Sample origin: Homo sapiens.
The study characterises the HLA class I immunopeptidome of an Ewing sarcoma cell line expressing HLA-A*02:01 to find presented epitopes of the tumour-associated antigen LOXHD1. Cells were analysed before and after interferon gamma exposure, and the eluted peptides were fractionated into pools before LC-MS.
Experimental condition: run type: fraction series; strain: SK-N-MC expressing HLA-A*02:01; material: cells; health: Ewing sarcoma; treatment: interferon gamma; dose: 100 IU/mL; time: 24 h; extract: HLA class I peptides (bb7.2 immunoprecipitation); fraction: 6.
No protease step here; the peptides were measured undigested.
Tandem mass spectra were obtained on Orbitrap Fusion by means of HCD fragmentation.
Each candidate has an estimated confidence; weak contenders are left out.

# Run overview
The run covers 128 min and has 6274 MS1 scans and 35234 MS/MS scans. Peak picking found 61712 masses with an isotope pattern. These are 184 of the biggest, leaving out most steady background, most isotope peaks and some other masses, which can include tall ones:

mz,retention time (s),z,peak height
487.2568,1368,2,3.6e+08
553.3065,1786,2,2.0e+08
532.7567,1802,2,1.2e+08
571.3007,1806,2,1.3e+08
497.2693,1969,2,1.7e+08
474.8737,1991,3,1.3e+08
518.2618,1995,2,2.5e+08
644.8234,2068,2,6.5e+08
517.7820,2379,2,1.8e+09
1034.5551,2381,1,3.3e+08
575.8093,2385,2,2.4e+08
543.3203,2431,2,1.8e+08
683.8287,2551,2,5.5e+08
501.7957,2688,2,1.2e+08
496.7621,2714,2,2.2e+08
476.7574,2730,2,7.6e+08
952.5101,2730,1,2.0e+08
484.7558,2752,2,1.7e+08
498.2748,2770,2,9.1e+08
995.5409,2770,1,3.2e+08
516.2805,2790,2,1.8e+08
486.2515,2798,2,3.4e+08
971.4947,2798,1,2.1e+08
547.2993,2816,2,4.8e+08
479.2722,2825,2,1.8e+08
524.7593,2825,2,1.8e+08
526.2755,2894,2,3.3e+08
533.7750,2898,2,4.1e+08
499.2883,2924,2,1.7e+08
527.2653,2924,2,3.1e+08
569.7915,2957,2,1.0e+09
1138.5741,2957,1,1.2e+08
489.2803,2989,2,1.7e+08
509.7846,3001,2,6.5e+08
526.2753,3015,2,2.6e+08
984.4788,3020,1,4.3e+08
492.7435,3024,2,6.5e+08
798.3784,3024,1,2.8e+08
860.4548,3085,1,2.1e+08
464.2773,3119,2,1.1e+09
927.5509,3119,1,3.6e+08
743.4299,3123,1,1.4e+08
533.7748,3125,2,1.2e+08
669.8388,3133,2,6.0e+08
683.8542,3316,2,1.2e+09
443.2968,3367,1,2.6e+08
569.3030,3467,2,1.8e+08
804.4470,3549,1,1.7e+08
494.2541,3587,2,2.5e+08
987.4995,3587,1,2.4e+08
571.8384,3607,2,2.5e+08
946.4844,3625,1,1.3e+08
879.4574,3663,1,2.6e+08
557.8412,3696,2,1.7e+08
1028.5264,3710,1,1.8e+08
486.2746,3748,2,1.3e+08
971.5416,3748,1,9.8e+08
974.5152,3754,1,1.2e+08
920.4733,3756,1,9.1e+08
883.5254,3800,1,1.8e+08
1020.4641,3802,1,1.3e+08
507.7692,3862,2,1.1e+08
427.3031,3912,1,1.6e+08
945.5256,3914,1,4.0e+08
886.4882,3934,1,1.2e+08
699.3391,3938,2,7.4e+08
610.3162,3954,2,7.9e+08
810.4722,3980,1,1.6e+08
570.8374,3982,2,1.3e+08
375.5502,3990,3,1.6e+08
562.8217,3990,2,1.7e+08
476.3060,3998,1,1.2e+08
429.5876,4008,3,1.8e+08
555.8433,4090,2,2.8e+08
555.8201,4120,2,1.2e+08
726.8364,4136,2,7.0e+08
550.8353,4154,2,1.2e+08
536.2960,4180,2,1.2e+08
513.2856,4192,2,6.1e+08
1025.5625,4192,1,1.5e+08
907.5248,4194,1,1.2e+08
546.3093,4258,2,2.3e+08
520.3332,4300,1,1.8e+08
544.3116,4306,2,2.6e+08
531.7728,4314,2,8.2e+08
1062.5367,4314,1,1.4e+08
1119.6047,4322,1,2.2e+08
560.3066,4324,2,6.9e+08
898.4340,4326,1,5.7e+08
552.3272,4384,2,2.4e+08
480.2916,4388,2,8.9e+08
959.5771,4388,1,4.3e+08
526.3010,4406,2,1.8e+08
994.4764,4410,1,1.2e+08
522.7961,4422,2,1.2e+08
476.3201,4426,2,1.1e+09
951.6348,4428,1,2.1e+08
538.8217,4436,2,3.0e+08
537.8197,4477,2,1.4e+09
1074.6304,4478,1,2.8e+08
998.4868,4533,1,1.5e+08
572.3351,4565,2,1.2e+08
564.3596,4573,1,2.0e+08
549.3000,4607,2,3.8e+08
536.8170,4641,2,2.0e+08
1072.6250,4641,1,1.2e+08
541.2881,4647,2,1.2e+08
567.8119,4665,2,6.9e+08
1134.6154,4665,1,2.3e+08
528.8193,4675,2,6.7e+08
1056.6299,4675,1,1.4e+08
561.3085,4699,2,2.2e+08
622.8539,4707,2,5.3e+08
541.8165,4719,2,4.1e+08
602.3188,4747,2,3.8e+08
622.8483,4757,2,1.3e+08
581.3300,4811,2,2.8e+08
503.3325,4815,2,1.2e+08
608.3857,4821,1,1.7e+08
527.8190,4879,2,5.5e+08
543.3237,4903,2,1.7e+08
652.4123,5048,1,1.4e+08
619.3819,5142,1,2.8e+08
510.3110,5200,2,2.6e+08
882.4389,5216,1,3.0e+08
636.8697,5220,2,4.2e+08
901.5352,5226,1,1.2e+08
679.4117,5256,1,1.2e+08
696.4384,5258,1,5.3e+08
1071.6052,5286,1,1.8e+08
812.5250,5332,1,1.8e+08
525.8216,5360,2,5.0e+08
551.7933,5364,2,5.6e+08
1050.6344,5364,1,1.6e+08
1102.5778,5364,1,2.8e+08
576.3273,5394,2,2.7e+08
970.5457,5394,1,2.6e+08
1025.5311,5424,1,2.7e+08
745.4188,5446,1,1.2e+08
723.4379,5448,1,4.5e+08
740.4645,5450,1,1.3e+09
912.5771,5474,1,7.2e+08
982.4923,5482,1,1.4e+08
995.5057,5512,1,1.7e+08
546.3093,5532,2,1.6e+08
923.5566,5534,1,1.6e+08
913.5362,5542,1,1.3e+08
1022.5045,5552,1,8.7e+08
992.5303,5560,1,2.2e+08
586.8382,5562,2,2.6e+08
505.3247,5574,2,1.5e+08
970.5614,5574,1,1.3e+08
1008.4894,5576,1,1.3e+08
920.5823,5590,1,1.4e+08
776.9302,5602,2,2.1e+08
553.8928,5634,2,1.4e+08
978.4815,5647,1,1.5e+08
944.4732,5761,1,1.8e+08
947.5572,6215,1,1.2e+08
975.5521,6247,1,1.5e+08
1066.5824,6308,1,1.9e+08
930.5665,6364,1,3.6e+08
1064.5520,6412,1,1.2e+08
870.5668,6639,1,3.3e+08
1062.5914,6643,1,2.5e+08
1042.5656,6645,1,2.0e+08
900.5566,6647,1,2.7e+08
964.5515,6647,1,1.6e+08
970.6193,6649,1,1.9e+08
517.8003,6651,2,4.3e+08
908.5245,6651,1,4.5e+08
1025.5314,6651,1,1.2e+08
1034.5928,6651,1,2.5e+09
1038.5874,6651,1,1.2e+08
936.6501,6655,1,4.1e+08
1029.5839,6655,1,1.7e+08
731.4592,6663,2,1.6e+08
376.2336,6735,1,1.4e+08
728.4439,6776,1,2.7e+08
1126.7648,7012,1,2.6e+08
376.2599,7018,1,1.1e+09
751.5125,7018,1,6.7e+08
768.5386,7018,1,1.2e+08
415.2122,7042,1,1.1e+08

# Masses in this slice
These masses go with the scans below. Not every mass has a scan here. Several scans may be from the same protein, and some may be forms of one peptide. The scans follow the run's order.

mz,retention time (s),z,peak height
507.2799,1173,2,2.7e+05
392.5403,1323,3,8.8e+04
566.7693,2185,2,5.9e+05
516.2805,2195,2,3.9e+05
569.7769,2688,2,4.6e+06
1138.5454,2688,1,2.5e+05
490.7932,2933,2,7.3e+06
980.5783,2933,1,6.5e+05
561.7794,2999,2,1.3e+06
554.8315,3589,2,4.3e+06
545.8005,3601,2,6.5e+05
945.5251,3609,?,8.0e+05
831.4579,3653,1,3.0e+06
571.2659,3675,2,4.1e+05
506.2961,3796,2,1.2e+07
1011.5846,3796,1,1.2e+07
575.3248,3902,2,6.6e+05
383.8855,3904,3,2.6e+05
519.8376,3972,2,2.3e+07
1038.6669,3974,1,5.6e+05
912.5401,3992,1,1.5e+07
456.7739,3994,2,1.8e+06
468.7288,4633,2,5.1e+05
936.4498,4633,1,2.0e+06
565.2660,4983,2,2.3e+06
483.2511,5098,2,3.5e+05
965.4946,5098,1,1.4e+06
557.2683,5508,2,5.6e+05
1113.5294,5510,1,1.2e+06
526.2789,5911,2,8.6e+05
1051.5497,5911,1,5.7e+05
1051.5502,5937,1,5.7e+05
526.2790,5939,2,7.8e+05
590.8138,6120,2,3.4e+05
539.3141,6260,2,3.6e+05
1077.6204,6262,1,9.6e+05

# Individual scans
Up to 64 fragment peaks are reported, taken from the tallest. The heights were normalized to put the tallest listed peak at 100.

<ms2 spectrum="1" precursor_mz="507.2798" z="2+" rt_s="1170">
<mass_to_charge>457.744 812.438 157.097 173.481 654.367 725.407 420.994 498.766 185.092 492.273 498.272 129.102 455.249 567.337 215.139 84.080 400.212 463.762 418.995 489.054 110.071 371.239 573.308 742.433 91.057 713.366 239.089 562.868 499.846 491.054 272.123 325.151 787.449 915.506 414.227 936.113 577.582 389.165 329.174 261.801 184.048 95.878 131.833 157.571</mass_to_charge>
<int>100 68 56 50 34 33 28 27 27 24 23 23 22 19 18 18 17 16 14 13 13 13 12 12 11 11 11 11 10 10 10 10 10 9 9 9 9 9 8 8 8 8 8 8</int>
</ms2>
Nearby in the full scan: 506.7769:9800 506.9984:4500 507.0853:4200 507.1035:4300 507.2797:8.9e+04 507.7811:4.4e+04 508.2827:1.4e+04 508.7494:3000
Peak assignments: -
Ranking: unidentified

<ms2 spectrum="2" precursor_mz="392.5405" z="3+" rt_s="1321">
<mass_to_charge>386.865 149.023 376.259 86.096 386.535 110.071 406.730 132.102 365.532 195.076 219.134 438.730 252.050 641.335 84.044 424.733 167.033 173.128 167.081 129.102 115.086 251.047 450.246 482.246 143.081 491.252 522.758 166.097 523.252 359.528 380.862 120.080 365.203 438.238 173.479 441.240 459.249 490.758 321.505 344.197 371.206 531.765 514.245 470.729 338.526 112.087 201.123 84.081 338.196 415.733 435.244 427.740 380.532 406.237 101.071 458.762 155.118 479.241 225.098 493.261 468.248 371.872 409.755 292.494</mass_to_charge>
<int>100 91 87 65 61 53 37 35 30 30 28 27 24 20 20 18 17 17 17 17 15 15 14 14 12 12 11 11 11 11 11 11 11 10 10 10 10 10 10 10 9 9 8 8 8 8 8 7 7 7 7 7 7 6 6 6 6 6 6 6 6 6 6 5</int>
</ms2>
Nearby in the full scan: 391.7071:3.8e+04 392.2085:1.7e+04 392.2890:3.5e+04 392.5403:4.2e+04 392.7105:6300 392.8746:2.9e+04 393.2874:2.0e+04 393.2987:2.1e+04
Peak assignments: -
Ranking: unidentified

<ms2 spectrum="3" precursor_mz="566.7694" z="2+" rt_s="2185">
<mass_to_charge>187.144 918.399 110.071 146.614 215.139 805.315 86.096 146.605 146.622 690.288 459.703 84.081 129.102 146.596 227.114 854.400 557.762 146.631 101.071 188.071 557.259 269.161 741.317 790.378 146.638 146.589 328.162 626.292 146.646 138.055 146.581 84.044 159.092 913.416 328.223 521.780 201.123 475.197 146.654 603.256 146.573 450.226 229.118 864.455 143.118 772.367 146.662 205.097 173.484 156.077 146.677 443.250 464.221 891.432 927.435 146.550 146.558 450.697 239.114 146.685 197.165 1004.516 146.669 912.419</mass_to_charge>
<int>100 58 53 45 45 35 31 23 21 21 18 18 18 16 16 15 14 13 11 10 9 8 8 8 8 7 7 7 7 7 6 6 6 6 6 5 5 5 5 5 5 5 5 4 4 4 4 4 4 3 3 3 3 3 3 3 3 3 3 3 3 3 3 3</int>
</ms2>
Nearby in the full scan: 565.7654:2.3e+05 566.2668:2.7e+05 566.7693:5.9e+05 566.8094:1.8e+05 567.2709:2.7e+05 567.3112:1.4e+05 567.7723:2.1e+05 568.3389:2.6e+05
Peak assignments:
84.044 immonium Q-17
86.096 immonium L/I
101.071 immonium Q
110.071 immonium H
187.144 a2
201.123 LD-28 internal
215.139 b2
227.114 y2
229.118 LD internal
239.114 TH internal
328.162 y3
328.223 b3
443.250 b4
450.697 y8-18^2+
459.703 y8^2+
475.197 y4
557.762 prec-18^2+
603.256 y5
626.292 y6-64
690.288 y6
741.317 y7-64
805.315 y7
854.400 y8-64
918.399 y8
Ranking: {"TLLDSQM[+15.9949]THA": "99%"}
Protein: Zinc finger protein 304 (ZNF304, Q9HCX3)

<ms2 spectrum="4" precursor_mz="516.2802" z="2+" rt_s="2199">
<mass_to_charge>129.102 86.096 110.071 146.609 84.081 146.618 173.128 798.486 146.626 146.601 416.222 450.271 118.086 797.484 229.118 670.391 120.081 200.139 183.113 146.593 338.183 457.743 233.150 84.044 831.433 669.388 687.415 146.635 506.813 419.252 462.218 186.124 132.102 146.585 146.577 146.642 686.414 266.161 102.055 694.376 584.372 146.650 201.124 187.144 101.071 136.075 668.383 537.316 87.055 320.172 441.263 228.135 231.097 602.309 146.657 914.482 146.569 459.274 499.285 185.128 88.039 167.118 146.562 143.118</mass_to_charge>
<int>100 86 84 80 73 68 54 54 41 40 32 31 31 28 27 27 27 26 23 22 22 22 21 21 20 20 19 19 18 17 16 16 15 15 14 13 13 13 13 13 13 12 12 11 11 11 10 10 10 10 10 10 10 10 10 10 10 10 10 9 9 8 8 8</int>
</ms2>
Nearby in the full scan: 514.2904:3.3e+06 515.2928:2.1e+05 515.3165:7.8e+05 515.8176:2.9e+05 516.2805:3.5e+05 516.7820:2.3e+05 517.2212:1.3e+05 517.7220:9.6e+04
Peak assignments:
84.044 immonium E-18
84.081 immonium K-17
86.096 immonium L/I
102.055 immonium E
110.071 immonium H
118.086 y1
120.081 immonium F
173.128 a2
183.113 b2-18
201.124 b2
229.118 y2-18
320.172 b3-18
338.183 b3
416.222 y7^2+
457.743 b8^2+
537.316 b5
694.376 y6
831.433 y7
914.482 b8
Ranking: {"SLHKAFTEV": "99%"}
Protein: Autophagy-related protein 2 homolog B (ATG2B, Q96BY7)

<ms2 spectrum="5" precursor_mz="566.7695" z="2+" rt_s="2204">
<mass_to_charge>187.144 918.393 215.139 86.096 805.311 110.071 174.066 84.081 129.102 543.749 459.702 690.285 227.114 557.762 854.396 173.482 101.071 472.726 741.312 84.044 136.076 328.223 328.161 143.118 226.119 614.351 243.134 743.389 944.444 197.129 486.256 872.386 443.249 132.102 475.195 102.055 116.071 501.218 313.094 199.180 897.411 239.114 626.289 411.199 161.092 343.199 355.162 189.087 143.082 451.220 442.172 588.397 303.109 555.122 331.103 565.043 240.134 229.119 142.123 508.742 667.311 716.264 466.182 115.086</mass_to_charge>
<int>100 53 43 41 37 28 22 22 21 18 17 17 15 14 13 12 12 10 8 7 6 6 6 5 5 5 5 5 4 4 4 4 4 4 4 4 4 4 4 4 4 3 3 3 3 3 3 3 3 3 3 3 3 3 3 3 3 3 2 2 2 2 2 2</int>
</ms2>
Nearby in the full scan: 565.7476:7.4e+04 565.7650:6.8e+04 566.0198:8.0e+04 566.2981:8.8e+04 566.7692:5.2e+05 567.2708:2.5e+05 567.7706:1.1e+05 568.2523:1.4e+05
Same precursor as scan 3 and at about the same time. Recurring here: that scan's b4, y2, y3, y4, y6, y7, y8 and y8^2+.
Peak assignments:
84.044 immonium Q-17
86.096 immonium L/I
101.071 immonium Q
110.071 immonium H
187.144 a2
197.129 b2-18
215.139 b2
227.114 y2
229.119 LD internal
239.114 TH internal
328.161 y3
328.223 b3
411.199 y4-64
443.249 b4
459.702 y8^2+
475.195 y4
557.762 prec-18^2+
626.289 y6-64
690.285 y6
741.312 y7-64
805.311 y7
854.396 y8-64
918.393 y8
Ranking: {"TLLDSQM[+15.9949]THA": "99%"}
Protein: Zinc finger protein 304 (ZNF304, Q9HCX3)

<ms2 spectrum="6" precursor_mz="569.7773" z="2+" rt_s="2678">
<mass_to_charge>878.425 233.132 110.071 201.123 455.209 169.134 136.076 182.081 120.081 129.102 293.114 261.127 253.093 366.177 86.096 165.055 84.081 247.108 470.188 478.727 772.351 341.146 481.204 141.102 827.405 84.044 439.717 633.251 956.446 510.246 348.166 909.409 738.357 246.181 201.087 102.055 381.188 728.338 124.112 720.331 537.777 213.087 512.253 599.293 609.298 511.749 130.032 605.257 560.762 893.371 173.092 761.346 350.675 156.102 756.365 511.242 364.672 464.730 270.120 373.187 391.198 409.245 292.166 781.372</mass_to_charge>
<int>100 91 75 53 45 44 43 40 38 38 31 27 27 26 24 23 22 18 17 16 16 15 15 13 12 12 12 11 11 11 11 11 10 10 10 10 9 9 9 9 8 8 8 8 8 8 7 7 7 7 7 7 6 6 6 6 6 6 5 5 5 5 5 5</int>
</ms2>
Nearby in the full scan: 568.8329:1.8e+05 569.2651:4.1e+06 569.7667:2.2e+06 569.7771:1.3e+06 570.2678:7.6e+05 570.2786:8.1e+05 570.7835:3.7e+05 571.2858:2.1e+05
Peak assignments:
84.044 immonium E-18
84.081 immonium K-17
86.096 immonium L/I
102.055 immonium E
136.076 immonium Y
233.132 a2
246.181 y2
261.127 b2
341.146 PDQ internal
409.245 y3
439.717 y7^2+
470.188 PDQE internal
511.242 b8^2+
537.777 prec-64^2+
633.251 PDQEY internal
761.346 PDQEYK internal
781.372 y6
878.425 y7
893.371 b7
Ranking: {"M[+15.9949]LPDQEYKV": "99%"}
Protein: E3 ubiquitin-protein ligase UBR3 (UBR3, Q6ZT12)
Probable co-eluting peptide: DIHDKFAEY (2+), giving y1 182.081, b3 366.177, b4 481.204, b5 609.298, b6 756.365, y6 772.351, b7 827.405, y7 909.409, b8 956.446

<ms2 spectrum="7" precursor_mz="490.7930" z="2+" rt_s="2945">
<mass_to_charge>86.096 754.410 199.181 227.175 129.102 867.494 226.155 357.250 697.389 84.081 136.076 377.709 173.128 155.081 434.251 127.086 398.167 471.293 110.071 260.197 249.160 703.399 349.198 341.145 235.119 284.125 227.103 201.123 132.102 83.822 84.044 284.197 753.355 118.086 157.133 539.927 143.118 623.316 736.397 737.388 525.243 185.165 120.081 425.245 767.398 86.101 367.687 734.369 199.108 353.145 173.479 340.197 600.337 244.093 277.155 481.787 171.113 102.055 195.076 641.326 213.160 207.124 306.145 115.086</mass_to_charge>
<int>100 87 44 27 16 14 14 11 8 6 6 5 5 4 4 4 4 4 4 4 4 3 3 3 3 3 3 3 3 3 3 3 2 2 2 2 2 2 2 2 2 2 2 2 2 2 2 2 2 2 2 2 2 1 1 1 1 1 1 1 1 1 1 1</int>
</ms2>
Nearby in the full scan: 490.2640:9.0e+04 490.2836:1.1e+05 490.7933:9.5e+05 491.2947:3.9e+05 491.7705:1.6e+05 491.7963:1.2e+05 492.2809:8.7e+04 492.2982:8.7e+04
Peak assignments:
84.044 immonium E-18
84.081 immonium K-17
86.096 immonium L/I
102.055 immonium E
127.086 GP-28 internal
132.102 y1
143.118 LG-28 internal
155.081 GP internal
171.113 LG internal
199.108 PE-28 internal
199.181 a2
226.155 PK internal
227.103 PE internal
227.175 b2
244.093 EN internal
260.197 y2
284.125 GPE internal
284.197 b3
340.197 NPK internal
341.145 PEN internal
349.198 y6^2+
357.250 y3
377.709 y7^2+
398.167 GPEN internal
425.245 b8^2+
434.251 y8^2+
471.293 y4
481.787 prec-18^2+
600.337 y5
697.389 y6
736.397 y7-18
737.388 y7-17
754.410 y7
867.494 y8
Ranking: {"ILGPENPKI": "99%"}
Protein: Presequence protease, mitochondrial (PITRM1, Q5JRX3)

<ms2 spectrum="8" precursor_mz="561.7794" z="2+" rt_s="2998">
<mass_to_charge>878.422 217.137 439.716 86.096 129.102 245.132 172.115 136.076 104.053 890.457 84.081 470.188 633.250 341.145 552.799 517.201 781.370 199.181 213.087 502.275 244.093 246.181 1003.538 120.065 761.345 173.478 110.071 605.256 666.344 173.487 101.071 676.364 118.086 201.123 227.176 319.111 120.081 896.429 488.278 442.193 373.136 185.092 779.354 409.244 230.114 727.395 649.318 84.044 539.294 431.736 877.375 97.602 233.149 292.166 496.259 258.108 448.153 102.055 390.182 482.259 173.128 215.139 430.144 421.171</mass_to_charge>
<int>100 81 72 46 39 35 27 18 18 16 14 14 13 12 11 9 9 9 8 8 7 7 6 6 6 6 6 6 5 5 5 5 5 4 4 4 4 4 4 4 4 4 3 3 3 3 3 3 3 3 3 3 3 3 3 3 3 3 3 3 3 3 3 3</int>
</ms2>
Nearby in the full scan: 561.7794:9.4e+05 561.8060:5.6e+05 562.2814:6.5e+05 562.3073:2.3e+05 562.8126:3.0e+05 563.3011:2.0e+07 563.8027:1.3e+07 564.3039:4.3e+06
Relative to scan 6, the neutral mass is about 16.00 Da lighter. Recurring here: scan 6's y2, y3, y6, y7 and y7^2+. Moved by the same mass: that scan's b2 to 245.132, b7 to 877.375.
Peak assignments:
84.044 immonium E-18
84.081 immonium K-17
86.096 immonium L/I
101.071 immonium Q
102.055 immonium E
104.053 immonium M
118.086 y1
136.076 immonium Y
185.092 PD-28 internal
213.087 PD internal
217.137 a2
230.114 QE-28 internal
244.093 DQ internal
245.132 b2
246.181 y2
258.108 QE internal
292.166 YK internal
341.145 PDQ internal
373.136 DQE internal
409.244 y3
421.171 QEY internal
439.716 y7^2+
470.188 PDQE internal
496.259 y8^2+
633.250 PDQEY internal
649.318 y5-17
666.344 y5
761.345 PDQEYK internal
781.370 y6
877.375 b7
878.422 y7
Ranking: {"MLPDQEYKV": "99%"}
Protein: E3 ubiquitin-protein ligase UBR3 (UBR3, Q6ZT12)

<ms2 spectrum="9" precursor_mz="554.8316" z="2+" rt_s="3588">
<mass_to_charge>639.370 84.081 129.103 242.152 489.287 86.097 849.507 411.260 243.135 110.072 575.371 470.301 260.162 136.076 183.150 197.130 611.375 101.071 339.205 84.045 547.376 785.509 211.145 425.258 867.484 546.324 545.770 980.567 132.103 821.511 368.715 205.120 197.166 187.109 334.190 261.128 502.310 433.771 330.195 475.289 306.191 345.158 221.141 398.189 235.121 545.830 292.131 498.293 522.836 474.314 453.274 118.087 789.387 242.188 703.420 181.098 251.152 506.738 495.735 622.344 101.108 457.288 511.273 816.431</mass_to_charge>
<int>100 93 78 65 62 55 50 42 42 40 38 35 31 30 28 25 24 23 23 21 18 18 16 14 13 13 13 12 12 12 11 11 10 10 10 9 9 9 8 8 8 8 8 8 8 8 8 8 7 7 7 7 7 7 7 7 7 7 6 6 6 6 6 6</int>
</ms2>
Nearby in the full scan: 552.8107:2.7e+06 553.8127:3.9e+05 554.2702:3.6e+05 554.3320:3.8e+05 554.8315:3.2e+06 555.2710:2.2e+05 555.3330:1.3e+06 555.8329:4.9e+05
Peak assignments:
84.045 immonium Q-17
84.081 immonium K-17
86.097 immonium L/I
101.071 immonium Q
101.108 a1
110.072 immonium H
132.103 y1
183.150 PL-28 internal
211.145 PL internal
235.121 HP internal
242.152 y2-18
242.188 b2
243.135 y2-17
251.152 IH internal
260.162 y2
261.128 LM[+15.9949] internal
339.205 PLQ internal
368.715 b6^2+
398.189 M[+15.9949]IH internal
425.258 b7^2+
453.274 y4-17
470.301 y4
474.314 a4
489.287 b8^2+
502.310 b4
511.273 LM[+15.9949]IH internal
522.836 prec-64^2+
545.830 prec-18^2+
546.324 prec-17^2+
575.371 b5-64
611.375 a5
622.344 b5-17
639.370 b5
703.420 y6-17
785.509 b7-64
821.511 a7
849.507 b7
867.484 y7
980.567 y8
Ranking: {"KLM[+15.9949]IHPLQI": "99%"}
Protein: E3 ubiquitin-protein ligase UBR3 (UBR3, Q6ZT12)

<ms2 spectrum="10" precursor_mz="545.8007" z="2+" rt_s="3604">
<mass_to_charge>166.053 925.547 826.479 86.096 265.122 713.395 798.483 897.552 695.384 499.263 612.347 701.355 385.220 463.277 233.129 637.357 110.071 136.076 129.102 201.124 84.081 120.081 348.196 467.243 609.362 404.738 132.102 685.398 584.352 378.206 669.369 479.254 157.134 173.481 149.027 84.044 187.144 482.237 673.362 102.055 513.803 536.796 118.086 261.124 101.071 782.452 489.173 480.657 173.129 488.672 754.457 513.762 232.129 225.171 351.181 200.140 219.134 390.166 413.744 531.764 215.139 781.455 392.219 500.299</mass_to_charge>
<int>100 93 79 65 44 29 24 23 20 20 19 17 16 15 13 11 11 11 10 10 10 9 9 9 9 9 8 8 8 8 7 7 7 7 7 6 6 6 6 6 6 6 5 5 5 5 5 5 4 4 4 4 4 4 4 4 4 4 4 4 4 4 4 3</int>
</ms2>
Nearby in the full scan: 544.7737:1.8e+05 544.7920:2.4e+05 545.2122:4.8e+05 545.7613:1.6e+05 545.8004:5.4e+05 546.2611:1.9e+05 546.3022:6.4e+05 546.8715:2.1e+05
Peak assignments:
86.096 immonium L/I
102.055 y1-64
166.053 y1
187.144 IT-28 internal
201.124 y2-64
215.139 IT internal
265.122 y2
348.196 b6-18^2+
378.206 y3
385.220 b3
404.738 b7-18^2+
413.744 b7^2+
463.277 b8^2+
479.254 y4
482.237 b4-17
499.263 b4
513.803 prec-64^2+
536.796 prec-18^2+
584.352 a5
612.347 b5
685.398 a6
695.384 b6-18
713.395 b6
798.483 a7
826.479 b7
897.552 a8
925.547 b8
Ranking: {"RLDNITLVM[+15.9949]": "99%"}
Protein: Sestrin-1 (SESN1, Q9Y6P5)

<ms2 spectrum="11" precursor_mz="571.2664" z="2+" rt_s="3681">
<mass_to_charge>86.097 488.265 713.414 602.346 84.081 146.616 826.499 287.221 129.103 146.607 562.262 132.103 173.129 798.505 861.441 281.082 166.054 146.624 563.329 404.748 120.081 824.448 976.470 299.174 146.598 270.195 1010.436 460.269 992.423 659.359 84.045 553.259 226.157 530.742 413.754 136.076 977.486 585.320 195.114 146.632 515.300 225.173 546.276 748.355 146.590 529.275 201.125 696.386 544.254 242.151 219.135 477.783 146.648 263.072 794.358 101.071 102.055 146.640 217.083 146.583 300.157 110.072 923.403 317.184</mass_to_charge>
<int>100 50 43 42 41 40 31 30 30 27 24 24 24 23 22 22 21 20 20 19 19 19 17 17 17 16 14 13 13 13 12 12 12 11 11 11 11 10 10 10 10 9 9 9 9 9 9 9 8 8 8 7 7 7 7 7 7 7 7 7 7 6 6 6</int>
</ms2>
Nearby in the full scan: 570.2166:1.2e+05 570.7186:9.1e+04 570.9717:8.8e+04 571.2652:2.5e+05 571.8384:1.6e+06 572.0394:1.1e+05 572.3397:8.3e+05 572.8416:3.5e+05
Peak assignments:
86.097 immonium L/I
102.055 y1-64
120.081 immonium F
166.054 y1
217.083 y2-64
263.072 y2-18
281.082 y2
300.157 b3
562.262 prec-18^2+
748.355 b7
861.441 b8
976.470 b9
Ranking: {"ALDFPGFLDM[+15.9949]": "45%", "LSFETTDESL": "10%", "something else": "45%"}
The fragments do not clearly separate these candidates.
Protein: F-BAR and double SH3 domains protein 1 (FCHSD1, Q86WN1), if the peptide is right

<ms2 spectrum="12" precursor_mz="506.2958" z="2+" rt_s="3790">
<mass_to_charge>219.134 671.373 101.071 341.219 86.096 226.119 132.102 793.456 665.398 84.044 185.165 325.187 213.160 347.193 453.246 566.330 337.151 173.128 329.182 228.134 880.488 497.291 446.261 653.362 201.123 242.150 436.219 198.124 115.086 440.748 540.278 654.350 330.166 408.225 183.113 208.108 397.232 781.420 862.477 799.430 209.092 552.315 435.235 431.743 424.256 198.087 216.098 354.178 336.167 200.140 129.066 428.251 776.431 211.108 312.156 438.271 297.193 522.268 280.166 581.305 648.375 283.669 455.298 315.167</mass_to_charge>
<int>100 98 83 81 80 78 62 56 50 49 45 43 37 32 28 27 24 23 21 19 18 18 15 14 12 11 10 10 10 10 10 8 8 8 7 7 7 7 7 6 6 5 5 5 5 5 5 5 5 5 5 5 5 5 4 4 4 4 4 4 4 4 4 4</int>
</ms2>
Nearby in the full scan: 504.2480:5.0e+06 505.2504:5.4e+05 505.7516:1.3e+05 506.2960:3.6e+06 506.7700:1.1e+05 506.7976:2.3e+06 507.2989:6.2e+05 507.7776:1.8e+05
Peak assignments:
84.044 immonium Q-17
86.096 immonium L/I
101.071 immonium Q
132.102 y1
185.165 a2
198.087 QS-18 internal
198.124 QP-28 internal
200.140 QV-28 internal
201.123 y2-18
213.160 b2
216.098 QS internal
219.134 y2
226.119 QP internal
228.134 QV internal
242.150 LQ internal
315.167 VQS internal
325.187 PQV internal
329.182 y3-18
330.166 y3-17
341.219 b3
347.193 y3
354.178 QPQ internal
428.251 y4-18
438.271 b4
446.261 y4
453.246 QPQV internal
497.291 prec-18^2+
540.278 PQVQS internal
566.330 b5
648.375 b6-17
653.362 y6-18
654.350 y6-17
665.398 b6
671.373 y6
776.431 b7-17
781.420 y7-18
793.456 b7
799.430 y7
862.477 b8-18
880.488 b8
Ranking: {"VLQPQVQSL": "99%"}
Protein: Sterol regulatory element-binding protein 2 (SREBF2, Q12772)

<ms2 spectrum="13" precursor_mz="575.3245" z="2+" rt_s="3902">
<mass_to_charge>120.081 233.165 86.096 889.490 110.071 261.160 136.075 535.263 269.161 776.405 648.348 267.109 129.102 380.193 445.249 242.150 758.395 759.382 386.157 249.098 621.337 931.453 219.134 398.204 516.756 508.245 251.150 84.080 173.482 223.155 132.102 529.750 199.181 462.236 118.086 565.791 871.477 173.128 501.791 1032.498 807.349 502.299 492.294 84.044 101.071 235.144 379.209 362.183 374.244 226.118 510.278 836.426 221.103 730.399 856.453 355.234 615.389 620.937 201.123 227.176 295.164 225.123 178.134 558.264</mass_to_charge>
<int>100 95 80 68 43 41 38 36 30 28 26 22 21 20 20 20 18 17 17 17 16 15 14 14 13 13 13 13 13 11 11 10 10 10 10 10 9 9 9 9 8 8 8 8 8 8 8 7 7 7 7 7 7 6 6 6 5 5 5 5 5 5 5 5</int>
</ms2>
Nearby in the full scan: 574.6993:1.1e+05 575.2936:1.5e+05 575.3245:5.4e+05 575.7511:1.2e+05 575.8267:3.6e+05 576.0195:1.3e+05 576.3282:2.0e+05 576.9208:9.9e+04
Peak assignments:
84.044 immonium E-18
86.096 immonium L/I
101.071 immonium Q
110.071 immonium H
120.081 immonium F
132.102 y1
199.181 LL-28 internal
227.176 LL internal
233.165 a2
242.150 LQ internal
249.098 HE-18 internal
251.150 y2-18
261.160 b2
267.109 HE internal
269.161 y2
355.234 LLQ internal
374.244 b3
379.209 QIH internal
380.193 y3-18
398.204 y3
445.249 y7^2+
492.294 LQIH internal
501.791 y8^2+
502.299 b4
535.263 y4
615.389 b5
648.348 y5
758.395 y6-18
759.382 y6-17
776.405 y6
871.477 y7-18
889.490 y7
Ranking: {"FLLQIHEHI": "99%"}
Protein: Phosphatidylinositol-3,5-bisphosphate 3-phosphatase MTMR6 (MTMR6, Q9Y217)

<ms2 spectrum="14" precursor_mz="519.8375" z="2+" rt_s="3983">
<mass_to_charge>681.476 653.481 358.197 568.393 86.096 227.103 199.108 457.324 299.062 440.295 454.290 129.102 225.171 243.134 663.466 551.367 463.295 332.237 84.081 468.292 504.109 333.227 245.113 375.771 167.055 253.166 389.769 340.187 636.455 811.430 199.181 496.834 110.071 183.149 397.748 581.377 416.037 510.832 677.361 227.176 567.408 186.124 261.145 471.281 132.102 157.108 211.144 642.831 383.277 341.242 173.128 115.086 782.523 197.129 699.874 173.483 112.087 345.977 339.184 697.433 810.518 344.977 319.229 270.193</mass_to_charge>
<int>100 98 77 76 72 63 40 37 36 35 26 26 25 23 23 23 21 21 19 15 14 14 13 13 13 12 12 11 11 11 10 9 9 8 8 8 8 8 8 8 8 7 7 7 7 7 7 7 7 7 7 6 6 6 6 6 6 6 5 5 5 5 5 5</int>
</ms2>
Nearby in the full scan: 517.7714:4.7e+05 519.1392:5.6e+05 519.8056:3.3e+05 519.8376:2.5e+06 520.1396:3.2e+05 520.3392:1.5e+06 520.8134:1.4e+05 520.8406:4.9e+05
Peak assignments:
84.081 immonium K-17
86.096 immonium L/I
112.087 immonium R-17
132.102 y1
183.149 LP-28 internal
186.124 GK internal
199.108 PE-28 internal
199.181 LL-28 internal
211.144 LP internal
227.103 PE internal
227.176 LL internal
243.134 y2-18
253.166 b2-17
261.145 y2
270.193 b2
332.237 b6-18^2+
340.187 y3-18
341.242 b6^2+
358.197 y3
383.277 b3
389.769 b7^2+
440.295 b4
454.290 b8^2+
471.281 y4
510.832 prec-18^2+
551.367 b5-17
568.393 b5
653.481 a6
663.466 b6-18
681.476 b6
Ranking: {"RLLGKLPEL": "99%"}
Protein: Nuclear receptor subfamily 4immunitygroup A member 1 (NR4A1, P22736)

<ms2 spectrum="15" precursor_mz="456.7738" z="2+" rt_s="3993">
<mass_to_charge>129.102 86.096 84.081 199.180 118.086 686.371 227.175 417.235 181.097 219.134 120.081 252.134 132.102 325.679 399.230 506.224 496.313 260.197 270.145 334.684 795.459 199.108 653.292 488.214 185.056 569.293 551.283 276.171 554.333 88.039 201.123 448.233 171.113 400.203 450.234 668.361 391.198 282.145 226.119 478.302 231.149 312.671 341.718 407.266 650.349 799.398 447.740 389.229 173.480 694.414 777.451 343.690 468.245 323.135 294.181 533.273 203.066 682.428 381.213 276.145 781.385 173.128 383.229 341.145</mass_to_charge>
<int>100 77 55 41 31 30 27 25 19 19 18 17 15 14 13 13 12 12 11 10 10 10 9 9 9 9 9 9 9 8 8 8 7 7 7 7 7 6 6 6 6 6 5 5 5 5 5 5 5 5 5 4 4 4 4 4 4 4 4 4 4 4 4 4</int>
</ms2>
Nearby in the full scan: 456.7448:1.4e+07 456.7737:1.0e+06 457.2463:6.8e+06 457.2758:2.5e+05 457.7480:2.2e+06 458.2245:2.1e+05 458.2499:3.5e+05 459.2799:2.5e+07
Peak assignments:
86.096 immonium L/I
118.086 y1
199.180 a2
201.123 y2-18
219.134 y2
227.175 b2
252.134 PTA-18 internal
270.145 PTA internal
383.229 LPTA internal
407.266 b4-18
417.235 y4
468.245 PTAPT internal
478.302 b5-18
496.313 b5
569.293 PTAPTT internal
668.361 y7-18
686.371 y7
694.414 b7
777.451 b8-18
795.459 b8
Ranking: {"LLPTAPTTV": "99%"}
Protein: Activating transcription factor 7-interacting protein 1 (ATF7IP, Q6VMQ6)

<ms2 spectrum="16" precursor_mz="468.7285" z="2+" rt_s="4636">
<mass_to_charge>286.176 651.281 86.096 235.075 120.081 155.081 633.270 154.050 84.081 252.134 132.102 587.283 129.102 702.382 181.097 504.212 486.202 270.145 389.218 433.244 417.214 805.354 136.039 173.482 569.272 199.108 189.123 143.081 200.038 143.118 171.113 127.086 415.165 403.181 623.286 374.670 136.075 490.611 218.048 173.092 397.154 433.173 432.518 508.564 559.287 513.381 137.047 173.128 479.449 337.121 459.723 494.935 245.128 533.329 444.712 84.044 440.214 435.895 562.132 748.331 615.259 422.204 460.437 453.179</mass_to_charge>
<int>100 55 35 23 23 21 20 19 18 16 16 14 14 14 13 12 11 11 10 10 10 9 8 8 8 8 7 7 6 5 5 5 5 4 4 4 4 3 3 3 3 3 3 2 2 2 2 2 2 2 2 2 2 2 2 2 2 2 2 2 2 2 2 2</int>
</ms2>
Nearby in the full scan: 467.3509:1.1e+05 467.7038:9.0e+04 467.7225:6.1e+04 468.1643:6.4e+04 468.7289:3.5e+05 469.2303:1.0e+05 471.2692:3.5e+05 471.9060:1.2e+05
Peak assignments:
86.096 immonium L/I
120.081 immonium F
127.086 PG-28 internal
132.102 y1
155.081 PG internal
171.113 y2-18
173.092 TA internal
181.097 PT-18 internal
189.123 y2
199.108 PT internal
235.075 b2
245.128 FP internal
252.134 PTA-18 internal
270.145 PTA internal
286.176 y3
415.165 b4-18
417.214 PTAF internal
433.173 b4
433.244 y4
440.214 b5-64
459.723 prec-18^2+
486.202 b5-18
504.212 b5
587.283 b6-64
623.286 a6
633.270 b6-18
651.281 b6
702.382 y7
748.331 b7
805.354 b8
Ranking: {"SM[+15.9949]PTAFPGL": "99%"}
Protein: Nuclear receptor subfamily 4immunitygroup A member 1 (NR4A1, P22736)

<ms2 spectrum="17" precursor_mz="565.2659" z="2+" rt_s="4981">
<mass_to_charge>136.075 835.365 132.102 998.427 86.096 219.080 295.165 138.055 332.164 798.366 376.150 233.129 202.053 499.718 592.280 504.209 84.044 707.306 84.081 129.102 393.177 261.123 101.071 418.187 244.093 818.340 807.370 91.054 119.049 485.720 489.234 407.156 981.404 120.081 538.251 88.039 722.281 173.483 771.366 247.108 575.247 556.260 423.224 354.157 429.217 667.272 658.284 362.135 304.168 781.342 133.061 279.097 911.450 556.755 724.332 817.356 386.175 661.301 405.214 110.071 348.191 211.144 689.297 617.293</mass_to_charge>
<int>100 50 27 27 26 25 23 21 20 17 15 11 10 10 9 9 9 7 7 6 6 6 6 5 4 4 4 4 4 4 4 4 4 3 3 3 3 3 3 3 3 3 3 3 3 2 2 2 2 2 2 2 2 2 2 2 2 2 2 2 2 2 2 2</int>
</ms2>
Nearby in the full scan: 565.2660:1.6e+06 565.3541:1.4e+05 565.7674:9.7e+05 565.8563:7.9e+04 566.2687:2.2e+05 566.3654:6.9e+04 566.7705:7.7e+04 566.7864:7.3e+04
Peak assignments:
84.044 immonium Q-17
86.096 immonium L/I
88.039 immonium D
101.071 immonium Q
132.102 y1
136.075 immonium Y
211.144 LP internal
219.080 b2
233.129 PY-28 internal
244.093 DQ internal
261.123 PY internal
279.097 YD internal
295.165 y2
304.168 a3
332.164 b3
376.150 PYD internal
405.214 y3-18
407.156 YDQ internal
423.224 y3
429.217 b4
489.234 LPYD internal
504.209 PYDQ internal
538.251 y4
556.260 prec-18^2+
556.755 prec-17^2+
592.280 b5
667.272 PYDQY internal
689.297 b6-18
707.306 b6
771.366 b7-64
781.342 y6-17
798.366 y6
807.370 a7
817.356 b7-18
818.340 b7-17
835.365 b7
911.450 y7
981.404 b8-17
998.427 b8
Ranking: {"AM[+15.9949]LPYDQYL": "99%"}
Protein: Glucose-6-phosphate isomerase (GPI, P06744)

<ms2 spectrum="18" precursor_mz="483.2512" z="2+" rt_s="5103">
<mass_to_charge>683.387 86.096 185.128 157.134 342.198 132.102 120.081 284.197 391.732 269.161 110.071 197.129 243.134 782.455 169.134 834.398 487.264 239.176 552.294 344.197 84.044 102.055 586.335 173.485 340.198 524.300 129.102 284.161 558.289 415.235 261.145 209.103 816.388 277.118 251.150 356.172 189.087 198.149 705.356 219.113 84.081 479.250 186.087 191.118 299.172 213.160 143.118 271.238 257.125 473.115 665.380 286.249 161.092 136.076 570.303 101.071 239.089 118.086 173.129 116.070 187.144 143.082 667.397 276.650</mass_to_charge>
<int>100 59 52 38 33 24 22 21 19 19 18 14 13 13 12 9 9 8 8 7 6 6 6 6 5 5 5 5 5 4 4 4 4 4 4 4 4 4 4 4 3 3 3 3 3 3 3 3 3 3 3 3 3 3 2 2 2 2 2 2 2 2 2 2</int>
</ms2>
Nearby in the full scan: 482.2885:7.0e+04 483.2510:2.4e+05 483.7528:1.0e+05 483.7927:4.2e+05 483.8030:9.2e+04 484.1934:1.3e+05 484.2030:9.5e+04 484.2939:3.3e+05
Peak assignments:
84.044 immonium E-18
86.096 immonium L/I
101.071 immonium Q
102.055 immonium E
120.081 immonium F
132.102 y1
161.092 a2
189.087 b2
243.134 y2-18
257.125 GQA internal
261.145 y2
284.161 b3-18
299.172 IGQ internal
479.250 y4
558.289 b6
705.356 b7
816.388 b8-18
834.398 b8
Ranking: {"STIGQAFEL": "99%"}
Protein: SHC-transforming protein 1 (SHC1, P29353) (or a close relative)

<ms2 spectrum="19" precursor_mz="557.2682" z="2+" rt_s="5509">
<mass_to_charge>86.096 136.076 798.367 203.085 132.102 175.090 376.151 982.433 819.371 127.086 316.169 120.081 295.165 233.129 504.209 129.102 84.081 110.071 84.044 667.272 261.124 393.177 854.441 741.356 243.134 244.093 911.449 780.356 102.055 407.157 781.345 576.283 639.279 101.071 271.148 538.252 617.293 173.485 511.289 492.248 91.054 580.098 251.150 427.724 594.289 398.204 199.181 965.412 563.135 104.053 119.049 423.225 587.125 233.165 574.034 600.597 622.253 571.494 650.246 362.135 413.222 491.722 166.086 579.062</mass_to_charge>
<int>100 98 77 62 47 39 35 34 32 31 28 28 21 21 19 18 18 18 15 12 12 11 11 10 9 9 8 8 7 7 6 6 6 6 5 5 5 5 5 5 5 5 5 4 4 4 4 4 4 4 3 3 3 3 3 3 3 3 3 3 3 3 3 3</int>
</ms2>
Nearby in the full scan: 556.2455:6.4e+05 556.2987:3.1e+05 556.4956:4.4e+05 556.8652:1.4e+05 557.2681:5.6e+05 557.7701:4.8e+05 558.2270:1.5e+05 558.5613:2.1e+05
Relative to scan 17, the neutral mass is about 16.00 Da lighter. Recurring here: scan 17's y1, y2, y3, y4, y6 and y7. Moved by the same mass: scan 17's b2 to 203.085, b3 to 316.169, b4 to 413.222, b5 to 576.283, b7 to 819.371.
Peak assignments:
84.044 immonium Q-17
86.096 immonium L/I
101.071 immonium Q
104.053 immonium M
132.102 y1
136.076 immonium Y
175.090 a2
203.085 b2
233.129 PY-28 internal
244.093 DQ internal
261.124 PY internal
295.165 y2
316.169 b3
376.151 PYD internal
407.157 YDQ internal
413.222 b4
423.225 y3
504.209 PYDQ internal
538.252 y4
576.283 b5
667.272 PYDQY internal
780.356 y6-18
781.345 y6-17
798.367 y6
819.371 b7
911.449 y7
965.412 b8-17
982.433 b8
Ranking: {"AMLPYDQYL": "99%"}
Protein: Glucose-6-phosphate isomerase (GPI, P06744)

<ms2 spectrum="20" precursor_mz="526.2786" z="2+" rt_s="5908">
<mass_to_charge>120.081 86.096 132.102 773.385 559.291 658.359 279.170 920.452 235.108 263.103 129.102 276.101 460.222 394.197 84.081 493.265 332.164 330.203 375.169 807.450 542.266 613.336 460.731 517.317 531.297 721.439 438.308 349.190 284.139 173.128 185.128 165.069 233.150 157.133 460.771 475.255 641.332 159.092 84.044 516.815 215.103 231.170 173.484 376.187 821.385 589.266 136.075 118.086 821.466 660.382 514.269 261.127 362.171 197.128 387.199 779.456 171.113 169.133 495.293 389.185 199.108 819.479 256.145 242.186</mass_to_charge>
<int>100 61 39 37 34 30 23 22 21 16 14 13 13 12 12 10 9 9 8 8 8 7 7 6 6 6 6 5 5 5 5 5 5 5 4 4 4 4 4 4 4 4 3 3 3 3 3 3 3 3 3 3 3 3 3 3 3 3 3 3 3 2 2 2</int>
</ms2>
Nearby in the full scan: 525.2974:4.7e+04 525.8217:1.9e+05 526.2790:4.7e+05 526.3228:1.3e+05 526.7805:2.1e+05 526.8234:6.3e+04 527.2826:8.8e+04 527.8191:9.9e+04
Peak assignments:
84.044 immonium Q-17
86.096 immonium L/I
120.081 immonium F
132.102 y1
157.133 a2
185.128 b2
215.103 VD internal
235.108 DF-28 internal
261.127 LM[+15.9949] internal
263.103 DF internal
276.101 M[+15.9949]Q internal
279.170 y2
332.164 b3
362.171 VDF internal
375.169 M[+15.9949]QV internal
376.187 y3-18
389.185 LM[+15.9949]Q internal
394.197 y3
460.222 b4
475.255 y4-18
493.265 y4
495.293 b5-64
531.297 a5
542.266 b5-17
559.291 b5
641.332 b6-17
658.359 b6
773.385 b7
920.452 b8
Ranking: {"ALM[+15.9949]QVVDFL": "99%"}
Protein: NIF3-like protein 1 (NIF3L1, Q9GZT8)
Probable co-eluting peptide: KLPVPWPTL (2+), giving y2 233.150, b2 242.186, y3 330.203, b4 438.308, y5 613.336, b6 721.439

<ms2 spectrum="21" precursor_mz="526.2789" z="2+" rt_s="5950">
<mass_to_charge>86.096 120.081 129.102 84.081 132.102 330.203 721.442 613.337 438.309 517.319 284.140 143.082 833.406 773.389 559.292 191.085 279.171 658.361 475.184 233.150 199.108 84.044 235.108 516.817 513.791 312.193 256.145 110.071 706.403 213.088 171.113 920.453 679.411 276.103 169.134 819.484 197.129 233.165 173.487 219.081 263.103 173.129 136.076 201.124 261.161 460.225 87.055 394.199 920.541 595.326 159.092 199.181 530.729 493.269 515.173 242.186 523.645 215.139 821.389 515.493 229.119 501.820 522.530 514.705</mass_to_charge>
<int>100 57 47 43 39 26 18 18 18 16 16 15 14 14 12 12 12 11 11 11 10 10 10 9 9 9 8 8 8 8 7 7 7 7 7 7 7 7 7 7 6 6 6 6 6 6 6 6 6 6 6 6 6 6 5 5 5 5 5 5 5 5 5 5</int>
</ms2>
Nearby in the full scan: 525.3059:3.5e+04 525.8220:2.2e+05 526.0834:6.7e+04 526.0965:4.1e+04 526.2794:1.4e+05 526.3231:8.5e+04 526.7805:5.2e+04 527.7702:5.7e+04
The same precursor as scan 20. The peaks in common include that scan's b5, b6, b7, b8, y1, y2, y3 and y4.
Peak assignments:
84.044 immonium Q-17
86.096 immonium L/I
120.081 immonium F
132.102 y1
261.161 y2-18
279.171 y2
394.199 y3
460.225 b4
493.269 y4
559.292 b5
658.361 b6
773.389 b7
920.453 b8
Ranking: {"ALM[+15.9949]QVVDFL": "99%"}
Protein: NIF3-like protein 1 (NIF3L1, Q9GZT8)
Probable co-eluting peptide: KLPVPWPTL (2+), giving y2 233.150, b2 242.186, y3 330.203, b4 438.309, y5 613.337, b6 721.442

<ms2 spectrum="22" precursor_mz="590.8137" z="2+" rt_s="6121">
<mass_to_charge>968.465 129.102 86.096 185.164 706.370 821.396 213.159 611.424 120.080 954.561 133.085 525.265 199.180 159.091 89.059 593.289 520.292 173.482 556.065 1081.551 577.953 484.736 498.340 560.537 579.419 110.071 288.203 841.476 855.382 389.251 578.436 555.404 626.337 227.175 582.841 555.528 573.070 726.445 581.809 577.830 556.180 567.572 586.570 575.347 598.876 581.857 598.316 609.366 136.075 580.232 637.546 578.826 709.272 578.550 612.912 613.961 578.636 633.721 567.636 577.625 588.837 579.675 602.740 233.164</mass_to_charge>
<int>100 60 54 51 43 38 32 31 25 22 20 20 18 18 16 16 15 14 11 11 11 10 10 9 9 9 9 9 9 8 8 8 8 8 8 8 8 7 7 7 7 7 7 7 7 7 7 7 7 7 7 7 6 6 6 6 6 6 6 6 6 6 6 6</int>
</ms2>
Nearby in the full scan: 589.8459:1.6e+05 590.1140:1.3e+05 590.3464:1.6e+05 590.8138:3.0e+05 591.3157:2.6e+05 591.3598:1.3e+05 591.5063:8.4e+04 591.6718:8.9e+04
Peak assignments:
86.096 immonium L/I
120.080 immonium F
159.091 immonium W
185.164 a2
213.159 b2
288.203 y2
389.251 y3
484.736 y7^2+
520.292 y4
525.265 b8^2+
581.809 prec-18^2+
706.370 y5
821.396 y6
968.465 y7
1081.551 y8
Ranking: {"VLFDWMTRI": "99%"}
Protein: UBX domain-containing protein 8 (UBXN8, O00124)

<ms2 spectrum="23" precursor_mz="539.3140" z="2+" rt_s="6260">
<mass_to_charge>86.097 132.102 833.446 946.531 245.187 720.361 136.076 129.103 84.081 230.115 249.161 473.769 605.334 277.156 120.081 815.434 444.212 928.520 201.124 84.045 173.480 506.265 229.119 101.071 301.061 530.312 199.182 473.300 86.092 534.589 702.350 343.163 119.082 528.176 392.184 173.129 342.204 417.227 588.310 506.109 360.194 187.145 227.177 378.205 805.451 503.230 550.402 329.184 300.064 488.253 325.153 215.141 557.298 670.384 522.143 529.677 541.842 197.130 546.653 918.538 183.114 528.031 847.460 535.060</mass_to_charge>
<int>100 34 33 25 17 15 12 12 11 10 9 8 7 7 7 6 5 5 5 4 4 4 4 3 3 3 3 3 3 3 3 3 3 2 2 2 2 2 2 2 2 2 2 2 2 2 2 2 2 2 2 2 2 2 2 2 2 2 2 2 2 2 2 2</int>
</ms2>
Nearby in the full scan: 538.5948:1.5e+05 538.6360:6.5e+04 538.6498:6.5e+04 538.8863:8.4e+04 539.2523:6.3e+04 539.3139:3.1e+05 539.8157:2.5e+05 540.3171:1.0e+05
Peak assignments:
84.045 immonium Q-17
86.097 immonium L/I
101.071 immonium Q
132.102 y1
136.076 immonium Y
187.145 LT-28 internal
197.130 LT-18 internal
201.124 DI-28 internal
215.141 LT internal
227.177 y2-18
229.119 DI internal
230.115 TQ internal
245.187 y2
249.161 a2
277.156 b2
329.184 TQV internal
342.204 DIL internal
343.163 QVD internal
360.194 b3-18
378.205 b3
444.212 TQVD internal
473.300 y4
488.253 b4-18
506.265 b4
530.312 prec-18^2+
588.310 b5-17
605.334 b5
702.350 b6-18
720.361 b6
805.451 a7
815.434 b7-18
833.446 b7
918.538 a8
928.520 b8-18
946.531 b8
Ranking: {"YLTQVDILL": "99%"}
Protein: Holliday junction recognition protein (HJURP, Q8NCD3)

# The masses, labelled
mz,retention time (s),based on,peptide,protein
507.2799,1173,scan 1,unknown,-
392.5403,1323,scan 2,unknown,-
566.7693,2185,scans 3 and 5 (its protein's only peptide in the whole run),TLLDSQM[+15.9949]THA,ZNF304 (rests on one peptide)
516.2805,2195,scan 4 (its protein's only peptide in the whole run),SLHKAFTEV,ATG2B (rests on one peptide)
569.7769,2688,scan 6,M[+15.9949]LPDQEYKV,UBR3
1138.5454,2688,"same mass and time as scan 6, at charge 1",M[+15.9949]LPDQEYKV,UBR3
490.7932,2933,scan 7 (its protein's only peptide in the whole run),ILGPENPKI,PITRM1 (rests on one peptide)
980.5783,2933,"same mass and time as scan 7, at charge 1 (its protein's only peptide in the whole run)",ILGPENPKI,PITRM1 (rests on one peptide)
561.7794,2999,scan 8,MLPDQEYKV,UBR3
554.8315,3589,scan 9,KLM[+15.9949]IHPLQI,UBR3
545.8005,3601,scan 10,RLDNITLVM[+15.9949],SESN1
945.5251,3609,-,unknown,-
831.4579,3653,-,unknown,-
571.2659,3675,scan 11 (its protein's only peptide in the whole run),ALDFPGFLDM[+15.9949] (only a guess),"FCHSD1, if the peptide is right (rests on one peptide)"
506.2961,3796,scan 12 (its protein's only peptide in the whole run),VLQPQVQSL,SREBF2 (rests on one peptide)
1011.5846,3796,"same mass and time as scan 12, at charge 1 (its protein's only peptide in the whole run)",VLQPQVQSL,SREBF2 (rests on one peptide)
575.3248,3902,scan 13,FLLQIHEHI,MTMR6
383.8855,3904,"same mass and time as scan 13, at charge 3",FLLQIHEHI,MTMR6
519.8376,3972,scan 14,RLLGKLPEL,NR4A1
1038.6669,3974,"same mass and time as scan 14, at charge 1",RLLGKLPEL,NR4A1
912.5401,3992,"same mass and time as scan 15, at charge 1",LLPTAPTTV,ATF7IP
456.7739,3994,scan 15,LLPTAPTTV,ATF7IP
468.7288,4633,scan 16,SM[+15.9949]PTAFPGL,NR4A1
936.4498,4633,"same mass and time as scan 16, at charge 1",SM[+15.9949]PTAFPGL,NR4A1
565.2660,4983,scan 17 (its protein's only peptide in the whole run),AM[+15.9949]LPYDQYL,GPI (rests on one peptide)
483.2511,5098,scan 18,STIGQAFEL,SHC1 (or a close relative)
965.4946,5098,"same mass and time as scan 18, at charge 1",STIGQAFEL,SHC1 (or a close relative)
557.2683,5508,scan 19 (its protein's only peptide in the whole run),AMLPYDQYL,GPI (rests on one peptide)
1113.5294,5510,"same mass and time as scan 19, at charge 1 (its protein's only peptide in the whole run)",AMLPYDQYL,GPI (rests on one peptide)
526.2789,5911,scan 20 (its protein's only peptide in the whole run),ALM[+15.9949]QVVDFL,NIF3L1 (rests on one peptide)
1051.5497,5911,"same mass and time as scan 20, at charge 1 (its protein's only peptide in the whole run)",ALM[+15.9949]QVVDFL,NIF3L1 (rests on one peptide)
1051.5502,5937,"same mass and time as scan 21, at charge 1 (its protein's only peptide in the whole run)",ALM[+15.9949]QVVDFL,NIF3L1 (rests on one peptide)
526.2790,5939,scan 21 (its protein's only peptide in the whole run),ALM[+15.9949]QVVDFL,NIF3L1 (rests on one peptide)
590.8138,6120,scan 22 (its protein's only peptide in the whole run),VLFDWMTRI,UBXN8 (rests on one peptide)
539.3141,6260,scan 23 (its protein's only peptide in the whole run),YLTQVDILL,HJURP (rests on one peptide)
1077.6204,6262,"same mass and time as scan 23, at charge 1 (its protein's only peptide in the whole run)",YLTQVDILL,HJURP (rests on one peptide)

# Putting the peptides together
- Scans 6, 8 and 9: 2 peptides of E3 ubiquitin-protein ligase UBR3 (UBR3, Q6ZT12). These scans cover residues 405-413 and 665-673 of its 1888 residues.
- Scans 14 and 16: 2 peptides of Nuclear receptor subfamily 4immunitygroup A member 1 (NR4A1, P22736). These scans cover residues 225-233 and 554-562 of its 598 residues.